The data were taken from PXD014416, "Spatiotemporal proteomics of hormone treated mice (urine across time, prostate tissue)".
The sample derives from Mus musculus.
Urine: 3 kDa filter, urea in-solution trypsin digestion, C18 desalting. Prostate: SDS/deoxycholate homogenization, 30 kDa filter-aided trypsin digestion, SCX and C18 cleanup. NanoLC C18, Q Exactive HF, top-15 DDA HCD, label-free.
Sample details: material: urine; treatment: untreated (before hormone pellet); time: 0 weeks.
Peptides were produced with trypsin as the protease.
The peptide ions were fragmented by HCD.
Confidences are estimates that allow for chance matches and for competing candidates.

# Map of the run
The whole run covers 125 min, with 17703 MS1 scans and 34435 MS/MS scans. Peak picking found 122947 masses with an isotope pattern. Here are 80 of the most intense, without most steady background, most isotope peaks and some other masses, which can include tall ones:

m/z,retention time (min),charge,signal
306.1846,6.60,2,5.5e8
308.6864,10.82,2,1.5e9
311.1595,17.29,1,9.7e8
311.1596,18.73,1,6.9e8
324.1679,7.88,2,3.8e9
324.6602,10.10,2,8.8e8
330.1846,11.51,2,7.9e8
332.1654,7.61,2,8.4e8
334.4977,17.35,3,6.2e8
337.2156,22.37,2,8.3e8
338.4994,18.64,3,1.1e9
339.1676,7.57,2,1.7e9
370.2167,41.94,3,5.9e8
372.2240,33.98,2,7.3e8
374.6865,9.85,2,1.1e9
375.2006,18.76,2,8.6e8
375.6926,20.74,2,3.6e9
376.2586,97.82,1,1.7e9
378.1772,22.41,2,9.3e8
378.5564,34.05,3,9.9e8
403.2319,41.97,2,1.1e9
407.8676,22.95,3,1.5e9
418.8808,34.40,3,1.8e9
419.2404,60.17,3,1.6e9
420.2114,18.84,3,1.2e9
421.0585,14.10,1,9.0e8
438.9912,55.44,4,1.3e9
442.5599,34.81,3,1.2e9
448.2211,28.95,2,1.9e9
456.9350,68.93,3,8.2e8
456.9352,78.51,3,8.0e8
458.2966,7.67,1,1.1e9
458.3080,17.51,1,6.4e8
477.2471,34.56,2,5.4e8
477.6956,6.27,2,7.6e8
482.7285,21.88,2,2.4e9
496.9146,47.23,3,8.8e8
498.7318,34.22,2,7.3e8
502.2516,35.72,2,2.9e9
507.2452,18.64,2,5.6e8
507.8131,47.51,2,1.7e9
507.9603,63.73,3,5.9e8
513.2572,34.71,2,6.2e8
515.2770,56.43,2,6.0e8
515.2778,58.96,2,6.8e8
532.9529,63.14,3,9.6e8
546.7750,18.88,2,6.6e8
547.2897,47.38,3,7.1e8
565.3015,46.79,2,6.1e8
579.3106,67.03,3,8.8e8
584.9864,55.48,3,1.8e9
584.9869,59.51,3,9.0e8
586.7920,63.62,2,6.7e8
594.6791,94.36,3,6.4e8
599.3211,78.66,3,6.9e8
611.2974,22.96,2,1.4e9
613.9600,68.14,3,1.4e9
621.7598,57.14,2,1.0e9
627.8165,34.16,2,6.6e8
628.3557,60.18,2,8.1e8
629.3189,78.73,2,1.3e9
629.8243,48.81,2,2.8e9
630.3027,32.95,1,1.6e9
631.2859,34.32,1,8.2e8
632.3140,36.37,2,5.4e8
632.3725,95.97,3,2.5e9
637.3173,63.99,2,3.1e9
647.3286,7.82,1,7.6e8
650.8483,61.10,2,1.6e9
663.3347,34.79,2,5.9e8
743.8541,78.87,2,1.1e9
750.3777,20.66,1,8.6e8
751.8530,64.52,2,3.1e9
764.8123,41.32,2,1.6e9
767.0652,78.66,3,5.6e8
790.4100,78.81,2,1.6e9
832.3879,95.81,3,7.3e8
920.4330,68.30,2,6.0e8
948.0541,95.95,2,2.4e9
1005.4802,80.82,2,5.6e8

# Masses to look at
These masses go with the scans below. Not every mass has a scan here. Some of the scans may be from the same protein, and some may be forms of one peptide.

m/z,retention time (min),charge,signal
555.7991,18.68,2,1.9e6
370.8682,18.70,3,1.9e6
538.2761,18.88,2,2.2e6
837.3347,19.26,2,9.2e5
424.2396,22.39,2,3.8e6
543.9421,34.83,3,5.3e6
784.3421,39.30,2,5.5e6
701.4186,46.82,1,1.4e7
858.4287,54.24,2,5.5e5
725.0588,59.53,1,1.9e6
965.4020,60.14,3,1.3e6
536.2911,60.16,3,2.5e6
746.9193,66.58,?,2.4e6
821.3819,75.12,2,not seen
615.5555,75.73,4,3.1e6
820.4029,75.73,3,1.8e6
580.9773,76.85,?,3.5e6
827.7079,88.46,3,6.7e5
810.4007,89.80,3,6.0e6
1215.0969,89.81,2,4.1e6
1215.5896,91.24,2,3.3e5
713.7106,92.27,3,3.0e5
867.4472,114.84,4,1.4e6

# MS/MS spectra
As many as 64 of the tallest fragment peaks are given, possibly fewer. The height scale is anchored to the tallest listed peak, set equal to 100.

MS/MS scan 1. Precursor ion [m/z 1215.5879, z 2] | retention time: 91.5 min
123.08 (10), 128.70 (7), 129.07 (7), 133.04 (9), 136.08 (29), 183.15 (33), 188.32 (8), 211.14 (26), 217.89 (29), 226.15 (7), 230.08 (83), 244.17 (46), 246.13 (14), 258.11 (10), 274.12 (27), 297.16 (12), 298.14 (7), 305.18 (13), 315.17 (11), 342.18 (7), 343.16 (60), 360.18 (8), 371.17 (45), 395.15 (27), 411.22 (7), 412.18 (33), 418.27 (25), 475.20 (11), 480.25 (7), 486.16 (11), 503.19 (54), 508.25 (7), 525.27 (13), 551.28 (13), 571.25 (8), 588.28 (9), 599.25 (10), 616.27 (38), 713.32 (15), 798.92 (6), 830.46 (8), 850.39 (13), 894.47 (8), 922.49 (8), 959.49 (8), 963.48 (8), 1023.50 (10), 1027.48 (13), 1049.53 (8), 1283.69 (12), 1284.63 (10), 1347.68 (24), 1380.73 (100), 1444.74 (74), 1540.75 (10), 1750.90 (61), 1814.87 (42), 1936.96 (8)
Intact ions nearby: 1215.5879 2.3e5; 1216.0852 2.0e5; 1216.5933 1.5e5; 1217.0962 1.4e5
Top candidate: NN[Deamidated]LC[Carbamidomethyl]LPIC[Carbamidomethyl]PPNIESM[Oxidation]EILGTK
Probability correct: 70%
Alternative assignments: N[Deamidated]NLC[Carbamidomethyl]LPIC[Carbamidomethyl]PPNIESM[Oxidation]EILGTK (prob. 25%)
Ion assignments, assuming the first: 133.04 (imm. C(cam)) | 230.08 (b2) | 305.18 (y3) | 315.17 (a3) | 343.16 (b3) | 371.17 (int C[Carbamidomethyl]LP) | 418.27 (y4) | 486.16 (b4-NH3) | 503.19 (b4) | 551.28 (int PPNIE) | 588.28 (a5) | 599.25 (b5-NH3) | 616.27 (b5) | 713.32 (b6) | 830.46 (y8-CH4SO) | 894.47 (y8) | 1023.50 (y9) | 1283.69 (y12-CH4SO) | 1347.68 (y12) | 1380.73 (y13-CH4SO) | 1444.74 (y13) | 1750.90 (y16-CH4SO) | 1814.87 (y16)

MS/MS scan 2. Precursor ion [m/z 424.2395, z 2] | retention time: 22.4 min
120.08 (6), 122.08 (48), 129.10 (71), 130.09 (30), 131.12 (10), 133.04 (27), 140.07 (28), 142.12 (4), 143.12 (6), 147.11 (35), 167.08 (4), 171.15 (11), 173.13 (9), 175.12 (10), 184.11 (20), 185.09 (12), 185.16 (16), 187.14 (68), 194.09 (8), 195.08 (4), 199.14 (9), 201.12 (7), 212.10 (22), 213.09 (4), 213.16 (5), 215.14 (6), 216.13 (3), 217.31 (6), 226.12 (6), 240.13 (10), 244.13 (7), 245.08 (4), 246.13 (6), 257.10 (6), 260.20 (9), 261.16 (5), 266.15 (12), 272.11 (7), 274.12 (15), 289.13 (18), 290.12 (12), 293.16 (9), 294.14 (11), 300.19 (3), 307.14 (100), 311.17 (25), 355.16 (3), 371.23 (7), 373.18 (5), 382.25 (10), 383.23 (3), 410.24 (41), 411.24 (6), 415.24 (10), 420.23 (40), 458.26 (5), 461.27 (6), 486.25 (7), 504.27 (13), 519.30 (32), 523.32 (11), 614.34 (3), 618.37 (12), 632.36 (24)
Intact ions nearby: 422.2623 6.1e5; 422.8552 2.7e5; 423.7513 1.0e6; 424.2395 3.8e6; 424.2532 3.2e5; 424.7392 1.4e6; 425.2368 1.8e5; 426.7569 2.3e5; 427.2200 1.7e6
Top candidate: QTVVIC[Carbamidomethyl]K
Probability correct: 99%
Alternative assignments: -
Ion assignments: 129.10 (y1-H2O) | 130.09 (y1-NH3) | 133.04 (imm. C(cam)) | 147.11 (y1) | 212.10 (b2-H2O) | 213.09 (b2-NH3) | 289.13 (y2-H2O) | 290.12 (y2-NH3) | 300.19 (int TVV) | 307.14 (y2) | 311.17 (b3-H2O) | 410.24 (b4-H2O) | 415.24 (precursor-H2O++) | 420.23 (y3) | 519.30 (y4) | 523.32 (b5-H2O) | 618.37 (y5)

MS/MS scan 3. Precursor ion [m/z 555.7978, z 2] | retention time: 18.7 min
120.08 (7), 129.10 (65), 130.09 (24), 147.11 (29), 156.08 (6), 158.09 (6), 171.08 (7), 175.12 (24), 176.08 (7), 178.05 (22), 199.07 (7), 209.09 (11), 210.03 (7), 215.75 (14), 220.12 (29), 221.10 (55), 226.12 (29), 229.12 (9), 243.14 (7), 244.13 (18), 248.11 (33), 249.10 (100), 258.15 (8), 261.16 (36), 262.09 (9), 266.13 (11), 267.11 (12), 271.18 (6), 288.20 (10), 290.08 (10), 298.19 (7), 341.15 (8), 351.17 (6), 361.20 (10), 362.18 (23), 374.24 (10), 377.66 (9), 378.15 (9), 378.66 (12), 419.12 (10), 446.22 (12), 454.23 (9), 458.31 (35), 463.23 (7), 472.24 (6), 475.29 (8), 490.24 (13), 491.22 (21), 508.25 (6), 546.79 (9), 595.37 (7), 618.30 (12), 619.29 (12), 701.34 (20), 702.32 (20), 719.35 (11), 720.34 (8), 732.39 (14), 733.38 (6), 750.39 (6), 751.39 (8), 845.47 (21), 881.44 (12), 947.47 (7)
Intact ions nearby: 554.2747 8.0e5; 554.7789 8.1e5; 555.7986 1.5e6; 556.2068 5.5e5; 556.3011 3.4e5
Top candidate: QHLEQTLNK
Probability correct: 99%
Alternative assignments: -
Ion assignments: 129.10 (y1-H2O) | 130.09 (y1-NH3) | 147.11 (y1) | 244.13 (y2-NH3) | 248.11 (b2-H2O) | 249.10 (b2-NH3) | 261.16 (y2) | 266.13 (b2) | 361.20 (b3-H2O) | 362.18 (b3-NH3) | 374.24 (y3) | 472.24 (int LEQT) | 475.29 (y4) | 490.24 (b4-H2O) | 491.22 (b4-NH3) | 508.25 (b4) | 546.79 (precursor-H2O++) | 618.30 (b5-H2O) | 619.29 (b5-NH3) | 719.35 (b6-H2O) | 732.39 (y6) | 845.47 (y7) | 947.47 (b8-NH3)

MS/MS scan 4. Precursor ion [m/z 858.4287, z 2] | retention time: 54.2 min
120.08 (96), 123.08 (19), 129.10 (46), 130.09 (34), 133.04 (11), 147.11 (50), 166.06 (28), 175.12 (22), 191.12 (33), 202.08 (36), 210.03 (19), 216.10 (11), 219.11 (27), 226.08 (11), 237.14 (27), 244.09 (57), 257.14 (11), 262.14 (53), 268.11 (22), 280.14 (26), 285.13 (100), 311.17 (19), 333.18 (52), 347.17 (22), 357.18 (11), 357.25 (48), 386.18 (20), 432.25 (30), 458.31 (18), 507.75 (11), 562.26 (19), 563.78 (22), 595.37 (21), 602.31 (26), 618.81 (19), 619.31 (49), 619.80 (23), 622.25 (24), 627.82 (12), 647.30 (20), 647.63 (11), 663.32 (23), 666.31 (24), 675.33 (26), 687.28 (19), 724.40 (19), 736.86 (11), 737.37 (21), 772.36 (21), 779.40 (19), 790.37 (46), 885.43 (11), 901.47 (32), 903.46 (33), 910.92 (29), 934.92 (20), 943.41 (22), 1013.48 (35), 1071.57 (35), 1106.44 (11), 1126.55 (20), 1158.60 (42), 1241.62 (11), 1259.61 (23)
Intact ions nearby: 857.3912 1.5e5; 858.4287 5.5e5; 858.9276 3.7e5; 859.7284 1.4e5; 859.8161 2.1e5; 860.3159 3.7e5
Top candidate: NSGADLSGITEENAPLK
Probability correct: 80%
Alternative assignments: something unlisted (prob. 20%)
Ion assignments: 129.10 (y1-H2O) | 130.09 (y1-NH3) | 147.11 (y1) | 202.08 (b2) | 357.25 (y3) | 901.47 (y8) | 1071.57 (y10) | 1158.60 (y11)

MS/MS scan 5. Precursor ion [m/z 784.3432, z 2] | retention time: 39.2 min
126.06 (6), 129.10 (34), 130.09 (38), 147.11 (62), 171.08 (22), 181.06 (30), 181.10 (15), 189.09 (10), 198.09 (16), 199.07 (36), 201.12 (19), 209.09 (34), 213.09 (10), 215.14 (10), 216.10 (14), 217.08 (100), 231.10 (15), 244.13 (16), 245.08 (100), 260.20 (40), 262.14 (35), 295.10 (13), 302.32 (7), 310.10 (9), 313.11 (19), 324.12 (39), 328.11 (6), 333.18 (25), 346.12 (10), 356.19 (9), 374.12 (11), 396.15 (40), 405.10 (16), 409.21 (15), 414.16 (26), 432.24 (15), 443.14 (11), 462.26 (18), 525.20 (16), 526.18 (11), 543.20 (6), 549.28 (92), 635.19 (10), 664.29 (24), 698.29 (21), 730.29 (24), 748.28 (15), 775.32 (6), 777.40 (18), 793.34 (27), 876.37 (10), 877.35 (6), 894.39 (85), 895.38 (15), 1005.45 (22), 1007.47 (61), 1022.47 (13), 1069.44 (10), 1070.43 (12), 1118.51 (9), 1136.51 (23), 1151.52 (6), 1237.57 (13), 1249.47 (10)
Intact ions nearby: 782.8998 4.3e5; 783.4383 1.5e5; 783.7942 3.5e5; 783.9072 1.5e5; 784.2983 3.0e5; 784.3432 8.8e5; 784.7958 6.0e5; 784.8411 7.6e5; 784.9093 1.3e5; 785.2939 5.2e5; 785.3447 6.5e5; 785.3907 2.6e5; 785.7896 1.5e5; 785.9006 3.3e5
Top candidate: ESNTELTEDC[Carbamidomethyl]EIK
Probability correct: 99%
Alternative assignments: -
Ion assignments: 129.10 (y1-H2O) | 130.09 (y1-NH3) | 147.11 (y1) | 189.09 (a2) | 199.07 (b2-H2O) | 217.08 (b2) | 260.20 (y2) | 313.11 (b3-H2O) | 328.11 (int TED-H2O) | 346.12 (int TED) | 405.10 (int EDC[Carbamidomethyl]) | 414.16 (b4-H2O) | 543.20 (b5-H2O) | 664.29 (y5) | 793.34 (y6) | 876.37 (y7-H2O) | 877.35 (y7-NH3) | 894.39 (y7) | 1007.47 (y8) | 1118.51 (y9-H2O) | 1136.51 (y9) | 1237.57 (y10)

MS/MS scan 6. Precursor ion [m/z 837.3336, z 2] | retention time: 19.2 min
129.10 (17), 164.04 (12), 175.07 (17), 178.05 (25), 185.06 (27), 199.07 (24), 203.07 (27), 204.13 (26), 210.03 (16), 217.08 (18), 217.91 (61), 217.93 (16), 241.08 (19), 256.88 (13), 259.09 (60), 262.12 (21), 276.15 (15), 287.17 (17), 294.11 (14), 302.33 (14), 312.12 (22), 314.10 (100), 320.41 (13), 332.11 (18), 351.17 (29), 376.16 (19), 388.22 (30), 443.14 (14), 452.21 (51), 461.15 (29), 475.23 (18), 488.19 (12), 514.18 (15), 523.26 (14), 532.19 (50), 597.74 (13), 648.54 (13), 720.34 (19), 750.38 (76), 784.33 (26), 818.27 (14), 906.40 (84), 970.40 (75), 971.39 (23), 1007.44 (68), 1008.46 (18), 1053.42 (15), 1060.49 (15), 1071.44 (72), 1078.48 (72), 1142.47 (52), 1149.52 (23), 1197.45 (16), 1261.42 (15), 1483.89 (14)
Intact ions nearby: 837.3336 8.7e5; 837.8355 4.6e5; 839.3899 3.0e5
Top candidate: DSEEAATGEC[Carbamidomethyl]TATM[Oxidation]GK
Probability correct: 99%
Alternative assignments: -
Ion assignments: 129.10 (y1-H2O) | 175.07 (a2) | 185.06 (b2-H2O) | 199.07 (int SE-H2O) | 203.07 (b2) | 204.13 (y2) | 217.08 (int SE) | 241.08 (int EE-H2O) | 259.09 (int EE) | 287.17 (y3-CH4SO) | 314.10 (b3-H2O) | 332.11 (b3) | 351.17 (y3) | 388.22 (y4-CH4SO) | 443.14 (b4-H2O) | 452.21 (y4) | 461.15 (b4) | 514.18 (b5-H2O) | 523.26 (y5) | 532.19 (b5) | 784.33 (y7) | 906.40 (y9-CH4SO) | 970.40 (y9) | 1007.44 (y10-CH4SO) | 1053.42 (y10-H2O) | 1071.44 (y10) | 1078.48 (y11-CH4SO) | 1142.47 (y11) | 1149.52 (y12-CH4SO)

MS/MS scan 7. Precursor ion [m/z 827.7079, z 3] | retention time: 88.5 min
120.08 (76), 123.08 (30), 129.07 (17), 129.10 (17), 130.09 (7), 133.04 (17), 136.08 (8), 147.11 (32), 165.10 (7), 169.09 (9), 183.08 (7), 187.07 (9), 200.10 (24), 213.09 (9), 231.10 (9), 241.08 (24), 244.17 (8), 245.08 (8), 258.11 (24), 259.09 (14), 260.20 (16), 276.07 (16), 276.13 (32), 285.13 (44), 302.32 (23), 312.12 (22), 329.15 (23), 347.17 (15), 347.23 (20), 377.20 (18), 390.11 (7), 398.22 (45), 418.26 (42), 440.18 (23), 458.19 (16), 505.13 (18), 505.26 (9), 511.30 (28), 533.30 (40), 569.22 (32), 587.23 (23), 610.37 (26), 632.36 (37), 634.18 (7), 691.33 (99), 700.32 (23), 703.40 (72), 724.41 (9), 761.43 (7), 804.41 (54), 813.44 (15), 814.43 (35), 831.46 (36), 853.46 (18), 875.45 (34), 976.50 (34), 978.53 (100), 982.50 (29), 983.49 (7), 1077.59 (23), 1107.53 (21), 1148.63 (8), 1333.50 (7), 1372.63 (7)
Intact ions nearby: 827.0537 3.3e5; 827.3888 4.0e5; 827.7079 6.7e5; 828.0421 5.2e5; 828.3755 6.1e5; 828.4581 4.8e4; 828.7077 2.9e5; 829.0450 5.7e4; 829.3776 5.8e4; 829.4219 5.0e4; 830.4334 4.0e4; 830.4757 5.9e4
Top candidate: EEAQEIDC[Carbamidomethyl]NDEAVFQAVDASLK
Probability correct: 99%
Alternative assignments: -
Ion assignments: 120.08 (imm. F) | 129.10 (y1-H2O) | 130.09 (y1-NH3) | 133.04 (imm. C(cam)) | 147.11 (y1) | 187.07 (int DA) | 200.10 (int AQ) | 231.10 (a2) | 241.08 (b2-H2O) | 245.08 (int DE) | 258.11 (int QE) | 259.09 (b2) | 260.20 (y2) | 276.07 (int DC[Carbamidomethyl]) | 276.13 (int FQ) | 312.12 (b3-H2O) | 329.15 (int EAQ) | 347.17 (int FQA) | 347.23 (y3) | 390.11 (int DC[Carbamidomethyl]N) | 418.26 (y4) | 440.18 (b4-H2O) | 458.19 (b4) | 533.30 (y5) | 569.22 (b5-H2O) | 587.23 (b5) | 632.36 (y6) | 700.32 (b6) | 703.40 (y7) | 813.44 (y8-H2O) | 814.43 (y8-NH3) | 831.46 (y8) | 978.53 (y9) | 1077.59 (y10) | 1148.63 (y11) | 1333.50 (b11)

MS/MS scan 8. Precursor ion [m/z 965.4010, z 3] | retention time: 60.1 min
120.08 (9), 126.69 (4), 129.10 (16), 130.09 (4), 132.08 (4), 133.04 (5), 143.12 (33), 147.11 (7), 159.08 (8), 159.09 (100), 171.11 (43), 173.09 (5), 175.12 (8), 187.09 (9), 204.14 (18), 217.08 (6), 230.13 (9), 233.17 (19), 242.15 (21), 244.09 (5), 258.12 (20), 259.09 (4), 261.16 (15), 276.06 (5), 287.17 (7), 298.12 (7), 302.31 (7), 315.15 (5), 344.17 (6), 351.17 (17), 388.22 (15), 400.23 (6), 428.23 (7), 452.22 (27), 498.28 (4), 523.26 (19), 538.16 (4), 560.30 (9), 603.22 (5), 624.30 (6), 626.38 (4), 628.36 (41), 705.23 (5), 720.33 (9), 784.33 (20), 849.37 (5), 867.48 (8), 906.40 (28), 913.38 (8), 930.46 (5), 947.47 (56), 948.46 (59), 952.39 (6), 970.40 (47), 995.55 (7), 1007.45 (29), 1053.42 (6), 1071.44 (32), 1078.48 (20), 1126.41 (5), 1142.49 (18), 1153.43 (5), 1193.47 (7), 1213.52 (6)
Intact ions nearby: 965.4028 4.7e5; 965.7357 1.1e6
Relative to scan 6, this peptide measures about 1220.53 Da heavier. The peaks in common include scan 6's y2, y3, y4, y5, y7, y9, y10 and y11.
Top candidate: GLAWQDC[Carbamidomethyl]DFKDSEEAATGEC[Carbamidomethyl]TATM[Oxidation]GK
Probability correct: 99%
Alternative assignments: -
Ion assignments: 120.08 (imm. F) | 129.10 (y1-H2O) | 130.09 (y1-NH3) | 133.04 (imm. C(cam)) | 143.12 (a2) | 147.11 (y1) | 159.08 (int TG) | 159.09 (imm. W) | 171.11 (b2) | 173.09 (int AT) | 204.14 (y2) | 217.08 (int SE) | 230.13 (int AW-CO) | 242.15 (b3) | 244.09 (int QD) | 258.12 (int AW) | 259.09 (int EE) | 276.06 (int DC[Carbamidomethyl]) | 287.17 (y3-CH4SO) | 315.15 (int WQ) | 351.17 (y3) | 388.22 (y4-CH4SO) | 400.23 (a4) | 428.23 (b4) | 452.22 (y4) | 523.26 (y5) | 538.16 (int DC[Carbamidomethyl]DF) | 560.30 (y6-CH4SO) | 624.30 (y6) | 720.33 (y7-CH4SO) | 784.33 (y7) | 906.40 (y9-CH4SO) | 952.39 (y9-H2O) | 970.40 (y9) | 1007.45 (y10-CH4SO) | 1071.44 (y10) | 1078.48 (y11-CH4SO) | 1142.49 (y11) | 1213.52 (y12)

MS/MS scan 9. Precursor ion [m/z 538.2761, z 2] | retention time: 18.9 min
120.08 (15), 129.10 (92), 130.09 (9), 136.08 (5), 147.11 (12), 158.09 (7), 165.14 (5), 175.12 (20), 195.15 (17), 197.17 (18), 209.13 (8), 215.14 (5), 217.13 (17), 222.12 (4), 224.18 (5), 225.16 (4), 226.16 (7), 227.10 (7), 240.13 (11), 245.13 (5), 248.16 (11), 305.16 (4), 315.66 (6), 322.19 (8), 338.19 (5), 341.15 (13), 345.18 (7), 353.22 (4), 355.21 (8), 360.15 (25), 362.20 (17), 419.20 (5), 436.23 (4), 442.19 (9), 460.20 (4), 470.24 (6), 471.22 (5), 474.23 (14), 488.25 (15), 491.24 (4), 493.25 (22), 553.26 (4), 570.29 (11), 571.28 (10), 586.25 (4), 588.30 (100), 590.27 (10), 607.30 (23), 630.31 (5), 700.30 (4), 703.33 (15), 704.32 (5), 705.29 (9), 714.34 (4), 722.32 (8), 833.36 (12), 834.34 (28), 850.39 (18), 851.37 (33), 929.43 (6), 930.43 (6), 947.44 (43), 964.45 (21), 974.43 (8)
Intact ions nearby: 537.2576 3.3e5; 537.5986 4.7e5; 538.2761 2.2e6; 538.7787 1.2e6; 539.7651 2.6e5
Top candidate: KPFDPENTK
Probability correct: 99%
Alternative assignments: -
Ion assignments: 120.08 (imm. F) | 129.10 (y1-H2O) | 130.09 (y1-NH3) | 147.11 (y1) | 209.13 (b2-NH3) | 217.13 (int PF-CO) | 226.16 (b2) | 227.10 (int PE) | 245.13 (int PF) | 248.16 (y2) | 341.15 (int PEN) | 345.18 (y3-NH3) | 355.21 (b3-H2O) | 360.15 (int PFD) | 362.20 (y3) | 442.19 (int PENT) | 470.24 (b4-H2O) | 471.22 (b4-NH3) | 474.23 (y8++) | 488.25 (b4) | 491.24 (y4) | 570.29 (y5-H2O) | 571.28 (y5-NH3) | 586.25 (int PFDPE) | 588.30 (y5) | 700.30 (int PFDPEN) | 703.33 (y6) | 714.34 (b6) | 833.36 (y7-NH3) | 850.39 (y7) | 929.43 (b8) | 930.43 (y8-NH3) | 947.44 (y8)

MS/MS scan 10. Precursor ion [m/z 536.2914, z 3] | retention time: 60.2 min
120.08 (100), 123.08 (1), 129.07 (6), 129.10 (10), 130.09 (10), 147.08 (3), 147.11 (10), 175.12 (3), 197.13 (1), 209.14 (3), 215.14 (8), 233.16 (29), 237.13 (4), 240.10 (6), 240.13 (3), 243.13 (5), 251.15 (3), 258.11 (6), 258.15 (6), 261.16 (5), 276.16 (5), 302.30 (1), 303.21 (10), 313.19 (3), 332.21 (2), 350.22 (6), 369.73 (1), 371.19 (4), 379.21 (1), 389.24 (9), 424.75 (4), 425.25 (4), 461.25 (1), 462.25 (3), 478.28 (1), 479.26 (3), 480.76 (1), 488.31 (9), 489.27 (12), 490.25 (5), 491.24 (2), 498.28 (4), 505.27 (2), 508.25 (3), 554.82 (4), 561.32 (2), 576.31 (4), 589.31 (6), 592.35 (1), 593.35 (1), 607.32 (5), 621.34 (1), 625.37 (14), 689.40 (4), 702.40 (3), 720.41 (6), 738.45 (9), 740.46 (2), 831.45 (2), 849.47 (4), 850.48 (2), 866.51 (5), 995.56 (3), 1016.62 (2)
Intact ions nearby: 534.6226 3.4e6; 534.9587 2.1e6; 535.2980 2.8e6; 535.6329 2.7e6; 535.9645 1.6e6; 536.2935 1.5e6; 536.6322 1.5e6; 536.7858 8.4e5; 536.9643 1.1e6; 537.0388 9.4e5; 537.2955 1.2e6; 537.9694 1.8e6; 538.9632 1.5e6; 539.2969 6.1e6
Top candidate: QEYQEKGVRVLEK with an M+1 precursor
Probability correct: 99%
Alternative assignments: -
Ion assignments: 129.10 (y1-H2O) | 130.09 (y1-NH3) | 147.11 (y1) | 240.10 (b2-H2O) | 258.11 (b2) | 258.15 (y2-H2O) | 276.16 (y2) | 389.24 (y3) | 488.31 (y4) | 593.35 (y10++)

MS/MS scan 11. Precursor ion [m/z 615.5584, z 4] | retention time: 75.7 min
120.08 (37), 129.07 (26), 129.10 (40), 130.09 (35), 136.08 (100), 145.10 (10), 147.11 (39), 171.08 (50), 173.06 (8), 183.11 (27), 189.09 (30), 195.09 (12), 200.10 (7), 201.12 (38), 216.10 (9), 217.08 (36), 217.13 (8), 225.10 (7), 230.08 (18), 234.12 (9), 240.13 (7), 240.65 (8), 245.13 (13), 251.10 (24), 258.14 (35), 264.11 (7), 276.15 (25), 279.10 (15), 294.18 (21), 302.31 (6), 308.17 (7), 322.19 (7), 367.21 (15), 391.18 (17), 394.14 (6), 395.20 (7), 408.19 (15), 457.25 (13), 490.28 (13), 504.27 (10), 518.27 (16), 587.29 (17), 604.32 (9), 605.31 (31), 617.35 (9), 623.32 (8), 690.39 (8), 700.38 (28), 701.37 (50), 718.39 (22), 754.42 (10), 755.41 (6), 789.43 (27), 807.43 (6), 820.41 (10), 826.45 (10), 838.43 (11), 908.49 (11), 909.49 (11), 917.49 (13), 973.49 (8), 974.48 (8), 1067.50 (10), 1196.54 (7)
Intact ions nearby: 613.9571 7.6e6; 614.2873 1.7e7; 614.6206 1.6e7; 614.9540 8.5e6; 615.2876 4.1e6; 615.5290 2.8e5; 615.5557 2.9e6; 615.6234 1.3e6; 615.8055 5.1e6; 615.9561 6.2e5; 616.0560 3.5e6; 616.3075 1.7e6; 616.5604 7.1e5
Top candidate: EVLGHSIAQLNTENDHPFYFK
Probability correct: 90%
Alternative assignments: -
Ion assignments: 120.08 (imm. F) | 129.10 (y1-H2O) | 130.09 (y1-NH3) | 136.08 (imm. Y) | 147.11 (y1) | 195.09 (int GH) | 200.10 (int AQ) | 201.12 (a2) | 216.10 (int NT) | 217.13 (int PF-CO) | 225.10 (int HS) | 230.08 (int ND) | 245.13 (int PF) | 294.18 (y2) | 308.17 (int LGH) | 395.20 (int LGHS) | 408.19 (int PFY) | 457.25 (y3) | 518.27 (b5-H2O) | 587.29 (y4-NH3) | 604.32 (y4) | 605.31 (b6-H2O) | 623.32 (b6) | 701.37 (y5) | 718.39 (b7-H2O) | 789.43 (b8-H2O) | 807.43 (b8) | 820.41 (precursor+++) | 838.43 (y6) | 917.49 (b9-H2O) | 1067.50 (y8) | 1196.54 (y9)

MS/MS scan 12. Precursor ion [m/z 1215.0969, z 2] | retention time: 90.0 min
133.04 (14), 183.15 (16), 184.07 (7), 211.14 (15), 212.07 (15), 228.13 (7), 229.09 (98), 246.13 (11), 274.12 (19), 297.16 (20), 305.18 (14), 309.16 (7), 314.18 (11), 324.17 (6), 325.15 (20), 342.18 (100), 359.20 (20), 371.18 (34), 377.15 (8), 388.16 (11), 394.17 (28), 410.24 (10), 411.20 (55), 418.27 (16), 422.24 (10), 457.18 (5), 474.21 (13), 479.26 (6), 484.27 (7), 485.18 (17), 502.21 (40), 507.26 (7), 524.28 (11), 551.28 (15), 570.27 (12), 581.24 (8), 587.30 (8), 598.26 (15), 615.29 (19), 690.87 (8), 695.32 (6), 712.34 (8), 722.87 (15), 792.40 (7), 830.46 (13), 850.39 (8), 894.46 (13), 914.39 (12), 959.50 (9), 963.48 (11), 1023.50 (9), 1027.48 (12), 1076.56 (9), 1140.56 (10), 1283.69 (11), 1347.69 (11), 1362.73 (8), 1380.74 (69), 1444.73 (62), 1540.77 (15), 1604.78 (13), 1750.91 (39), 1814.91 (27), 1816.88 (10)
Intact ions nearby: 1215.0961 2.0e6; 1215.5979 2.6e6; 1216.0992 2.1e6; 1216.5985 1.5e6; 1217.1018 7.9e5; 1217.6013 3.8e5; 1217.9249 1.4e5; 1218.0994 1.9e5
Top candidate: NNLC[Carbamidomethyl]LPIC[Carbamidomethyl]PPNIESM[Oxidation]EILGTK
Probability correct: 99%
Alternative assignments: -
Ion assignments: 133.04 (imm. C(cam)) | 183.15 (int LP-CO) | 211.14 (int LP) | 212.07 (b2-NH3) | 228.13 (int NL) | 229.09 (b2) | 246.13 (int LC[Carbamidomethyl]-CO) | 274.12 (int LC[Carbamidomethyl]) | 305.18 (y3) | 309.16 (int PPN) | 314.18 (a3) | 324.17 (b3-H2O) | 325.15 (b3-NH3) | 342.18 (b3) | 371.18 (int C[Carbamidomethyl]LP) | 388.16 (int NLC[Carbamidomethyl]) | 418.27 (y4) | 422.24 (int PPNI) | 474.21 (a4) | 485.18 (b4-NH3) | 502.21 (b4) | 551.28 (int PPNIE) | 587.30 (a5) | 598.26 (b5-NH3) | 615.29 (b5) | 690.87 (y13-CH4SO++) | 695.32 (b6-NH3) | 712.34 (b6) | 722.87 (y13++) | 830.46 (y8-CH4SO) | 894.46 (y8) | 959.50 (y9-CH4SO) | 1023.50 (y9) | 1283.69 (y12-CH4SO) | 1347.69 (y12) | 1380.74 (y13-CH4SO) | 1444.73 (y13) | 1540.77 (y14-CH4SO) | 1604.78 (y14) | 1750.91 (y16-CH4SO) | 1814.91 (y16)

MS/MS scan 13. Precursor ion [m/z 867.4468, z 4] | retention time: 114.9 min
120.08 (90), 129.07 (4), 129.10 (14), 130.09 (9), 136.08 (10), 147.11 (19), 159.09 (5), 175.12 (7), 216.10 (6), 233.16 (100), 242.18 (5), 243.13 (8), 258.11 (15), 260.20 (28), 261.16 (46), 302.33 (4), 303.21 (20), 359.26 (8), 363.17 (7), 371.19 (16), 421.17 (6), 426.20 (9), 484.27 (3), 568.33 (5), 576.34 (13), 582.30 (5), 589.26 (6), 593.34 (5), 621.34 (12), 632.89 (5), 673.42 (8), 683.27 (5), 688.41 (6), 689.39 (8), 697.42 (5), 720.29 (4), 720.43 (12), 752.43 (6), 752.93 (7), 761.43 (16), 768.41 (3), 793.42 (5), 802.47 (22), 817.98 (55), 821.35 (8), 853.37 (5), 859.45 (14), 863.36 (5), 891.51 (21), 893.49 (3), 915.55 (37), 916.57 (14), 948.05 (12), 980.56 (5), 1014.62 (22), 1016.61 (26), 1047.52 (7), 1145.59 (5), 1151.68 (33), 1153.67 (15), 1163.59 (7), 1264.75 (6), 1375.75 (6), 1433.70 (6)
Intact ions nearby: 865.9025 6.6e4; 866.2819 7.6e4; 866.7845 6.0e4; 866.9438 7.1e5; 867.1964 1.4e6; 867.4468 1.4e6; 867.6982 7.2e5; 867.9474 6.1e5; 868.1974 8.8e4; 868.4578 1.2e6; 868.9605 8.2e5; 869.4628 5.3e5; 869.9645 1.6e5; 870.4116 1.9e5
Top candidate: unidentified

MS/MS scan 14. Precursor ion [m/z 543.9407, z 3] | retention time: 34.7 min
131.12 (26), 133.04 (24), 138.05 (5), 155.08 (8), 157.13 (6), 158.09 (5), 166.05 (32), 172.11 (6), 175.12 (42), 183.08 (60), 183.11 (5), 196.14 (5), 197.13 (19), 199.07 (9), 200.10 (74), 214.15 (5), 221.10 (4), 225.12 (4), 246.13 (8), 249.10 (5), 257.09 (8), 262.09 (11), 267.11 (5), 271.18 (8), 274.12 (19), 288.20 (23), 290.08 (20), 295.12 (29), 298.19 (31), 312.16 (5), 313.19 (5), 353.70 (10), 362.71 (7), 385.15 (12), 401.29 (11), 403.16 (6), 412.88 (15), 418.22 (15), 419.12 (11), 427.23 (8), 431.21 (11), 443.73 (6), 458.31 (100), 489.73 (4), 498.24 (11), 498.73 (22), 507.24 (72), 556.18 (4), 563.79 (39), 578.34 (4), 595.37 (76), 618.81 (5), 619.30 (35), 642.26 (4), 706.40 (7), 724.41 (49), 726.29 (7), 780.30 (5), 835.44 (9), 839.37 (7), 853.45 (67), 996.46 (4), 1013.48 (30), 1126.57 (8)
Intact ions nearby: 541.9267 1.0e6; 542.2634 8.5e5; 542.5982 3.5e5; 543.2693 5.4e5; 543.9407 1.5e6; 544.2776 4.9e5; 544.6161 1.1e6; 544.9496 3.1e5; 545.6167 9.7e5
Top candidate: unknown

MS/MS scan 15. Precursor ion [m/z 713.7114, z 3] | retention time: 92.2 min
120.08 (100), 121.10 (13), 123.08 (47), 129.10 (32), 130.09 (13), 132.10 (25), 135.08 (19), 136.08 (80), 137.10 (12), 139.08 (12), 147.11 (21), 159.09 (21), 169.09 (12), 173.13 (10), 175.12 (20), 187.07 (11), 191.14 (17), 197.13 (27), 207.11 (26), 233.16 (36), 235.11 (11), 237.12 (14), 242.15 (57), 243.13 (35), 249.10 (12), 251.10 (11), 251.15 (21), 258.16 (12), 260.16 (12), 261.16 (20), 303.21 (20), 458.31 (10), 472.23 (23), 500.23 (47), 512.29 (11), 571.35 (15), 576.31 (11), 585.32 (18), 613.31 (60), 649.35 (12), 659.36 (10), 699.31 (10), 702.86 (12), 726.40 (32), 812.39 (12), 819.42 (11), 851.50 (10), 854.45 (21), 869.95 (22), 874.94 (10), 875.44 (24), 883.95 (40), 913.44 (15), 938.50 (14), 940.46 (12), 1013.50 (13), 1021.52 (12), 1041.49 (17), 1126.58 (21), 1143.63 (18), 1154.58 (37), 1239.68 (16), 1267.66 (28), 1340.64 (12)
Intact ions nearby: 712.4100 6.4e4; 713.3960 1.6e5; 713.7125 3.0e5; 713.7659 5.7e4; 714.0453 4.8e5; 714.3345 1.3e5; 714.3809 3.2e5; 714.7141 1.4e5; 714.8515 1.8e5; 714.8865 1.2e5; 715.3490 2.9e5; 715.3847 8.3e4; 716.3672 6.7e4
Top candidate: SFQHLLQTLNRPDSELQL
Probability correct: 99%
Alternative assignments: -
Ion assignments: 120.08 (imm. F) | 132.10 (y1) | 207.11 (a2) | 235.11 (b2) | 242.15 (y2-H2O) | 243.13 (y2-NH3) | 260.16 (y2) | 472.23 (a4) | 500.23 (b4) | 613.31 (b5) | 726.40 (b6) | 819.42 (b14++) | 854.45 (b7) | 874.94 (b15-H2O++) | 875.44 (b15-NH3++) | 883.95 (b15++) | 940.46 (y8-NH3) | 1267.66 (y11-H2O)

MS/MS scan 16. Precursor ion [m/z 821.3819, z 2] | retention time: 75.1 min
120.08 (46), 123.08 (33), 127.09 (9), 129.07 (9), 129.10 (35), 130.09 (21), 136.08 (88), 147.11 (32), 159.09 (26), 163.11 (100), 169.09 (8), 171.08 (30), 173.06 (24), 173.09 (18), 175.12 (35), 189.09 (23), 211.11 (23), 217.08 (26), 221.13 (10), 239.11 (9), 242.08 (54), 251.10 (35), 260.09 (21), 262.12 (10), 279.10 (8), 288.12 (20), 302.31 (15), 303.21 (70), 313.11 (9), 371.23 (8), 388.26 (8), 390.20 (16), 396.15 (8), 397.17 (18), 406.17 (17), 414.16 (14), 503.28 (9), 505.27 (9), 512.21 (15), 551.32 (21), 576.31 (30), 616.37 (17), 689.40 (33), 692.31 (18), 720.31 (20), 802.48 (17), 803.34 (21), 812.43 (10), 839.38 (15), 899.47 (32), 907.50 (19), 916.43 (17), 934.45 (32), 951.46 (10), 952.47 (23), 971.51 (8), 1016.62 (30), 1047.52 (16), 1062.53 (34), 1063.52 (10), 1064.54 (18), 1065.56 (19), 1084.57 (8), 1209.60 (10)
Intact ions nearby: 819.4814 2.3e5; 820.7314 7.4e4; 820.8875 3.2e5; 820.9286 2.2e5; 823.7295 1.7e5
Top candidate: DGSATFYSFNYQIK with an M+1 precursor
Probability correct: 99%
Alternative assignments: -
Ion assignments: 120.08 (imm. F) | 129.10 (y1-H2O) | 130.09 (y1-NH3) | 136.08 (imm. Y) | 147.11 (y1) | 173.06 (b2) | 242.08 (b3-H2O) | 260.09 (b3) | 313.11 (b4-H2O) | 371.23 (y3-NH3) | 388.26 (y3) | 406.17 (int NYQ) | 414.16 (b5-H2O) | 512.21 (int YSFN) | 551.32 (y4) | 812.43 (y6) | 899.47 (y7) | 1062.53 (y8) | 1209.60 (y9)

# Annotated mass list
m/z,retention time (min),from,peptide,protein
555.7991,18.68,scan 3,QHLEQTLNK,Serpina1e (or a close relative)
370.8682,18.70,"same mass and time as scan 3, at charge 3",QHLEQTLNK,Serpina1e (or a close relative)
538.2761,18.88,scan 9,KPFDPENTK,Serpina1e
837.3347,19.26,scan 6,DSEEAATGEC[Carbamidomethyl]TATM[Oxidation]GK,Kng2
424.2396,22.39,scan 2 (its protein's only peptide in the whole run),QTVVIC[Carbamidomethyl]K,Dsc2 (rests on one peptide)
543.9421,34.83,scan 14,not assigned,-
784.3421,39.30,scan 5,ESNTELTEDC[Carbamidomethyl]EIK,Kng2
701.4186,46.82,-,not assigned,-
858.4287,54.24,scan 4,NSGADLSGITEENAPLK (uncertain),"Serpina1e, if the peptide is right"
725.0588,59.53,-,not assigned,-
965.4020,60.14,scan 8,GLAWQDC[Carbamidomethyl]DFKDSEEAATGEC[Carbamidomethyl]TATM[Oxidation]GK,Kng2
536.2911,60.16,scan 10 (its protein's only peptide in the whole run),QEYQEKGVRVLEK with an M+1 precursor,Actr2 (rests on one peptide)
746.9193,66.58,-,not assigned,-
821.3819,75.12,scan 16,DGSATFYSFNYQIK with an M+1 precursor,Kng2
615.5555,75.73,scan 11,EVLGHSIAQLNTENDHPFYFK,Kng2
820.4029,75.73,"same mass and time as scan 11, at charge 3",EVLGHSIAQLNTENDHPFYFK,Kng2
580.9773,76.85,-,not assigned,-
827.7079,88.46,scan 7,EEAQEIDC[Carbamidomethyl]NDEAVFQAVDASLK,Kng2
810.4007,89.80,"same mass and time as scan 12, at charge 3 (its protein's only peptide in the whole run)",NNLC[Carbamidomethyl]LPIC[Carbamidomethyl]PPNIESM[Oxidation]EILGTK,Ly6a (rests on one peptide)
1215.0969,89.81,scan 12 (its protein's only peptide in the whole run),NNLC[Carbamidomethyl]LPIC[Carbamidomethyl]PPNIESM[Oxidation]EILGTK,Ly6a (rests on one peptide)
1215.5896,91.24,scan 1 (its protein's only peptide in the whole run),NN[Deamidated]LC[Carbamidomethyl]LPIC[Carbamidomethyl]PPNIESM[Oxidation]EILGTK (site uncertain),Ly6a (rests on one peptide)
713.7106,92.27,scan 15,SFQHLLQTLNRPDSELQL,Serpina1e (or a close relative)
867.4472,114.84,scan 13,not assigned,-

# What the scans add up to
- Scans 3, 9 and 15: 3 peptides of Alpha-1-antitrypsin 1-5 (Serpina1e, Q00898). These scans cover residues 113-130, 214-222 and 279-287 of its 413 residues. 2 of the peptides could also come from a close relative. Scan 4 may belong here too.
- Scans 5, 6, 7, 8, 11 and 16: 6 peptides of HMW kininogen-II (Kng2, Q6S9I3). These scans cover residues 21-42, 66-79, 88-113, 279-299 and 330-342 of its 644 residues.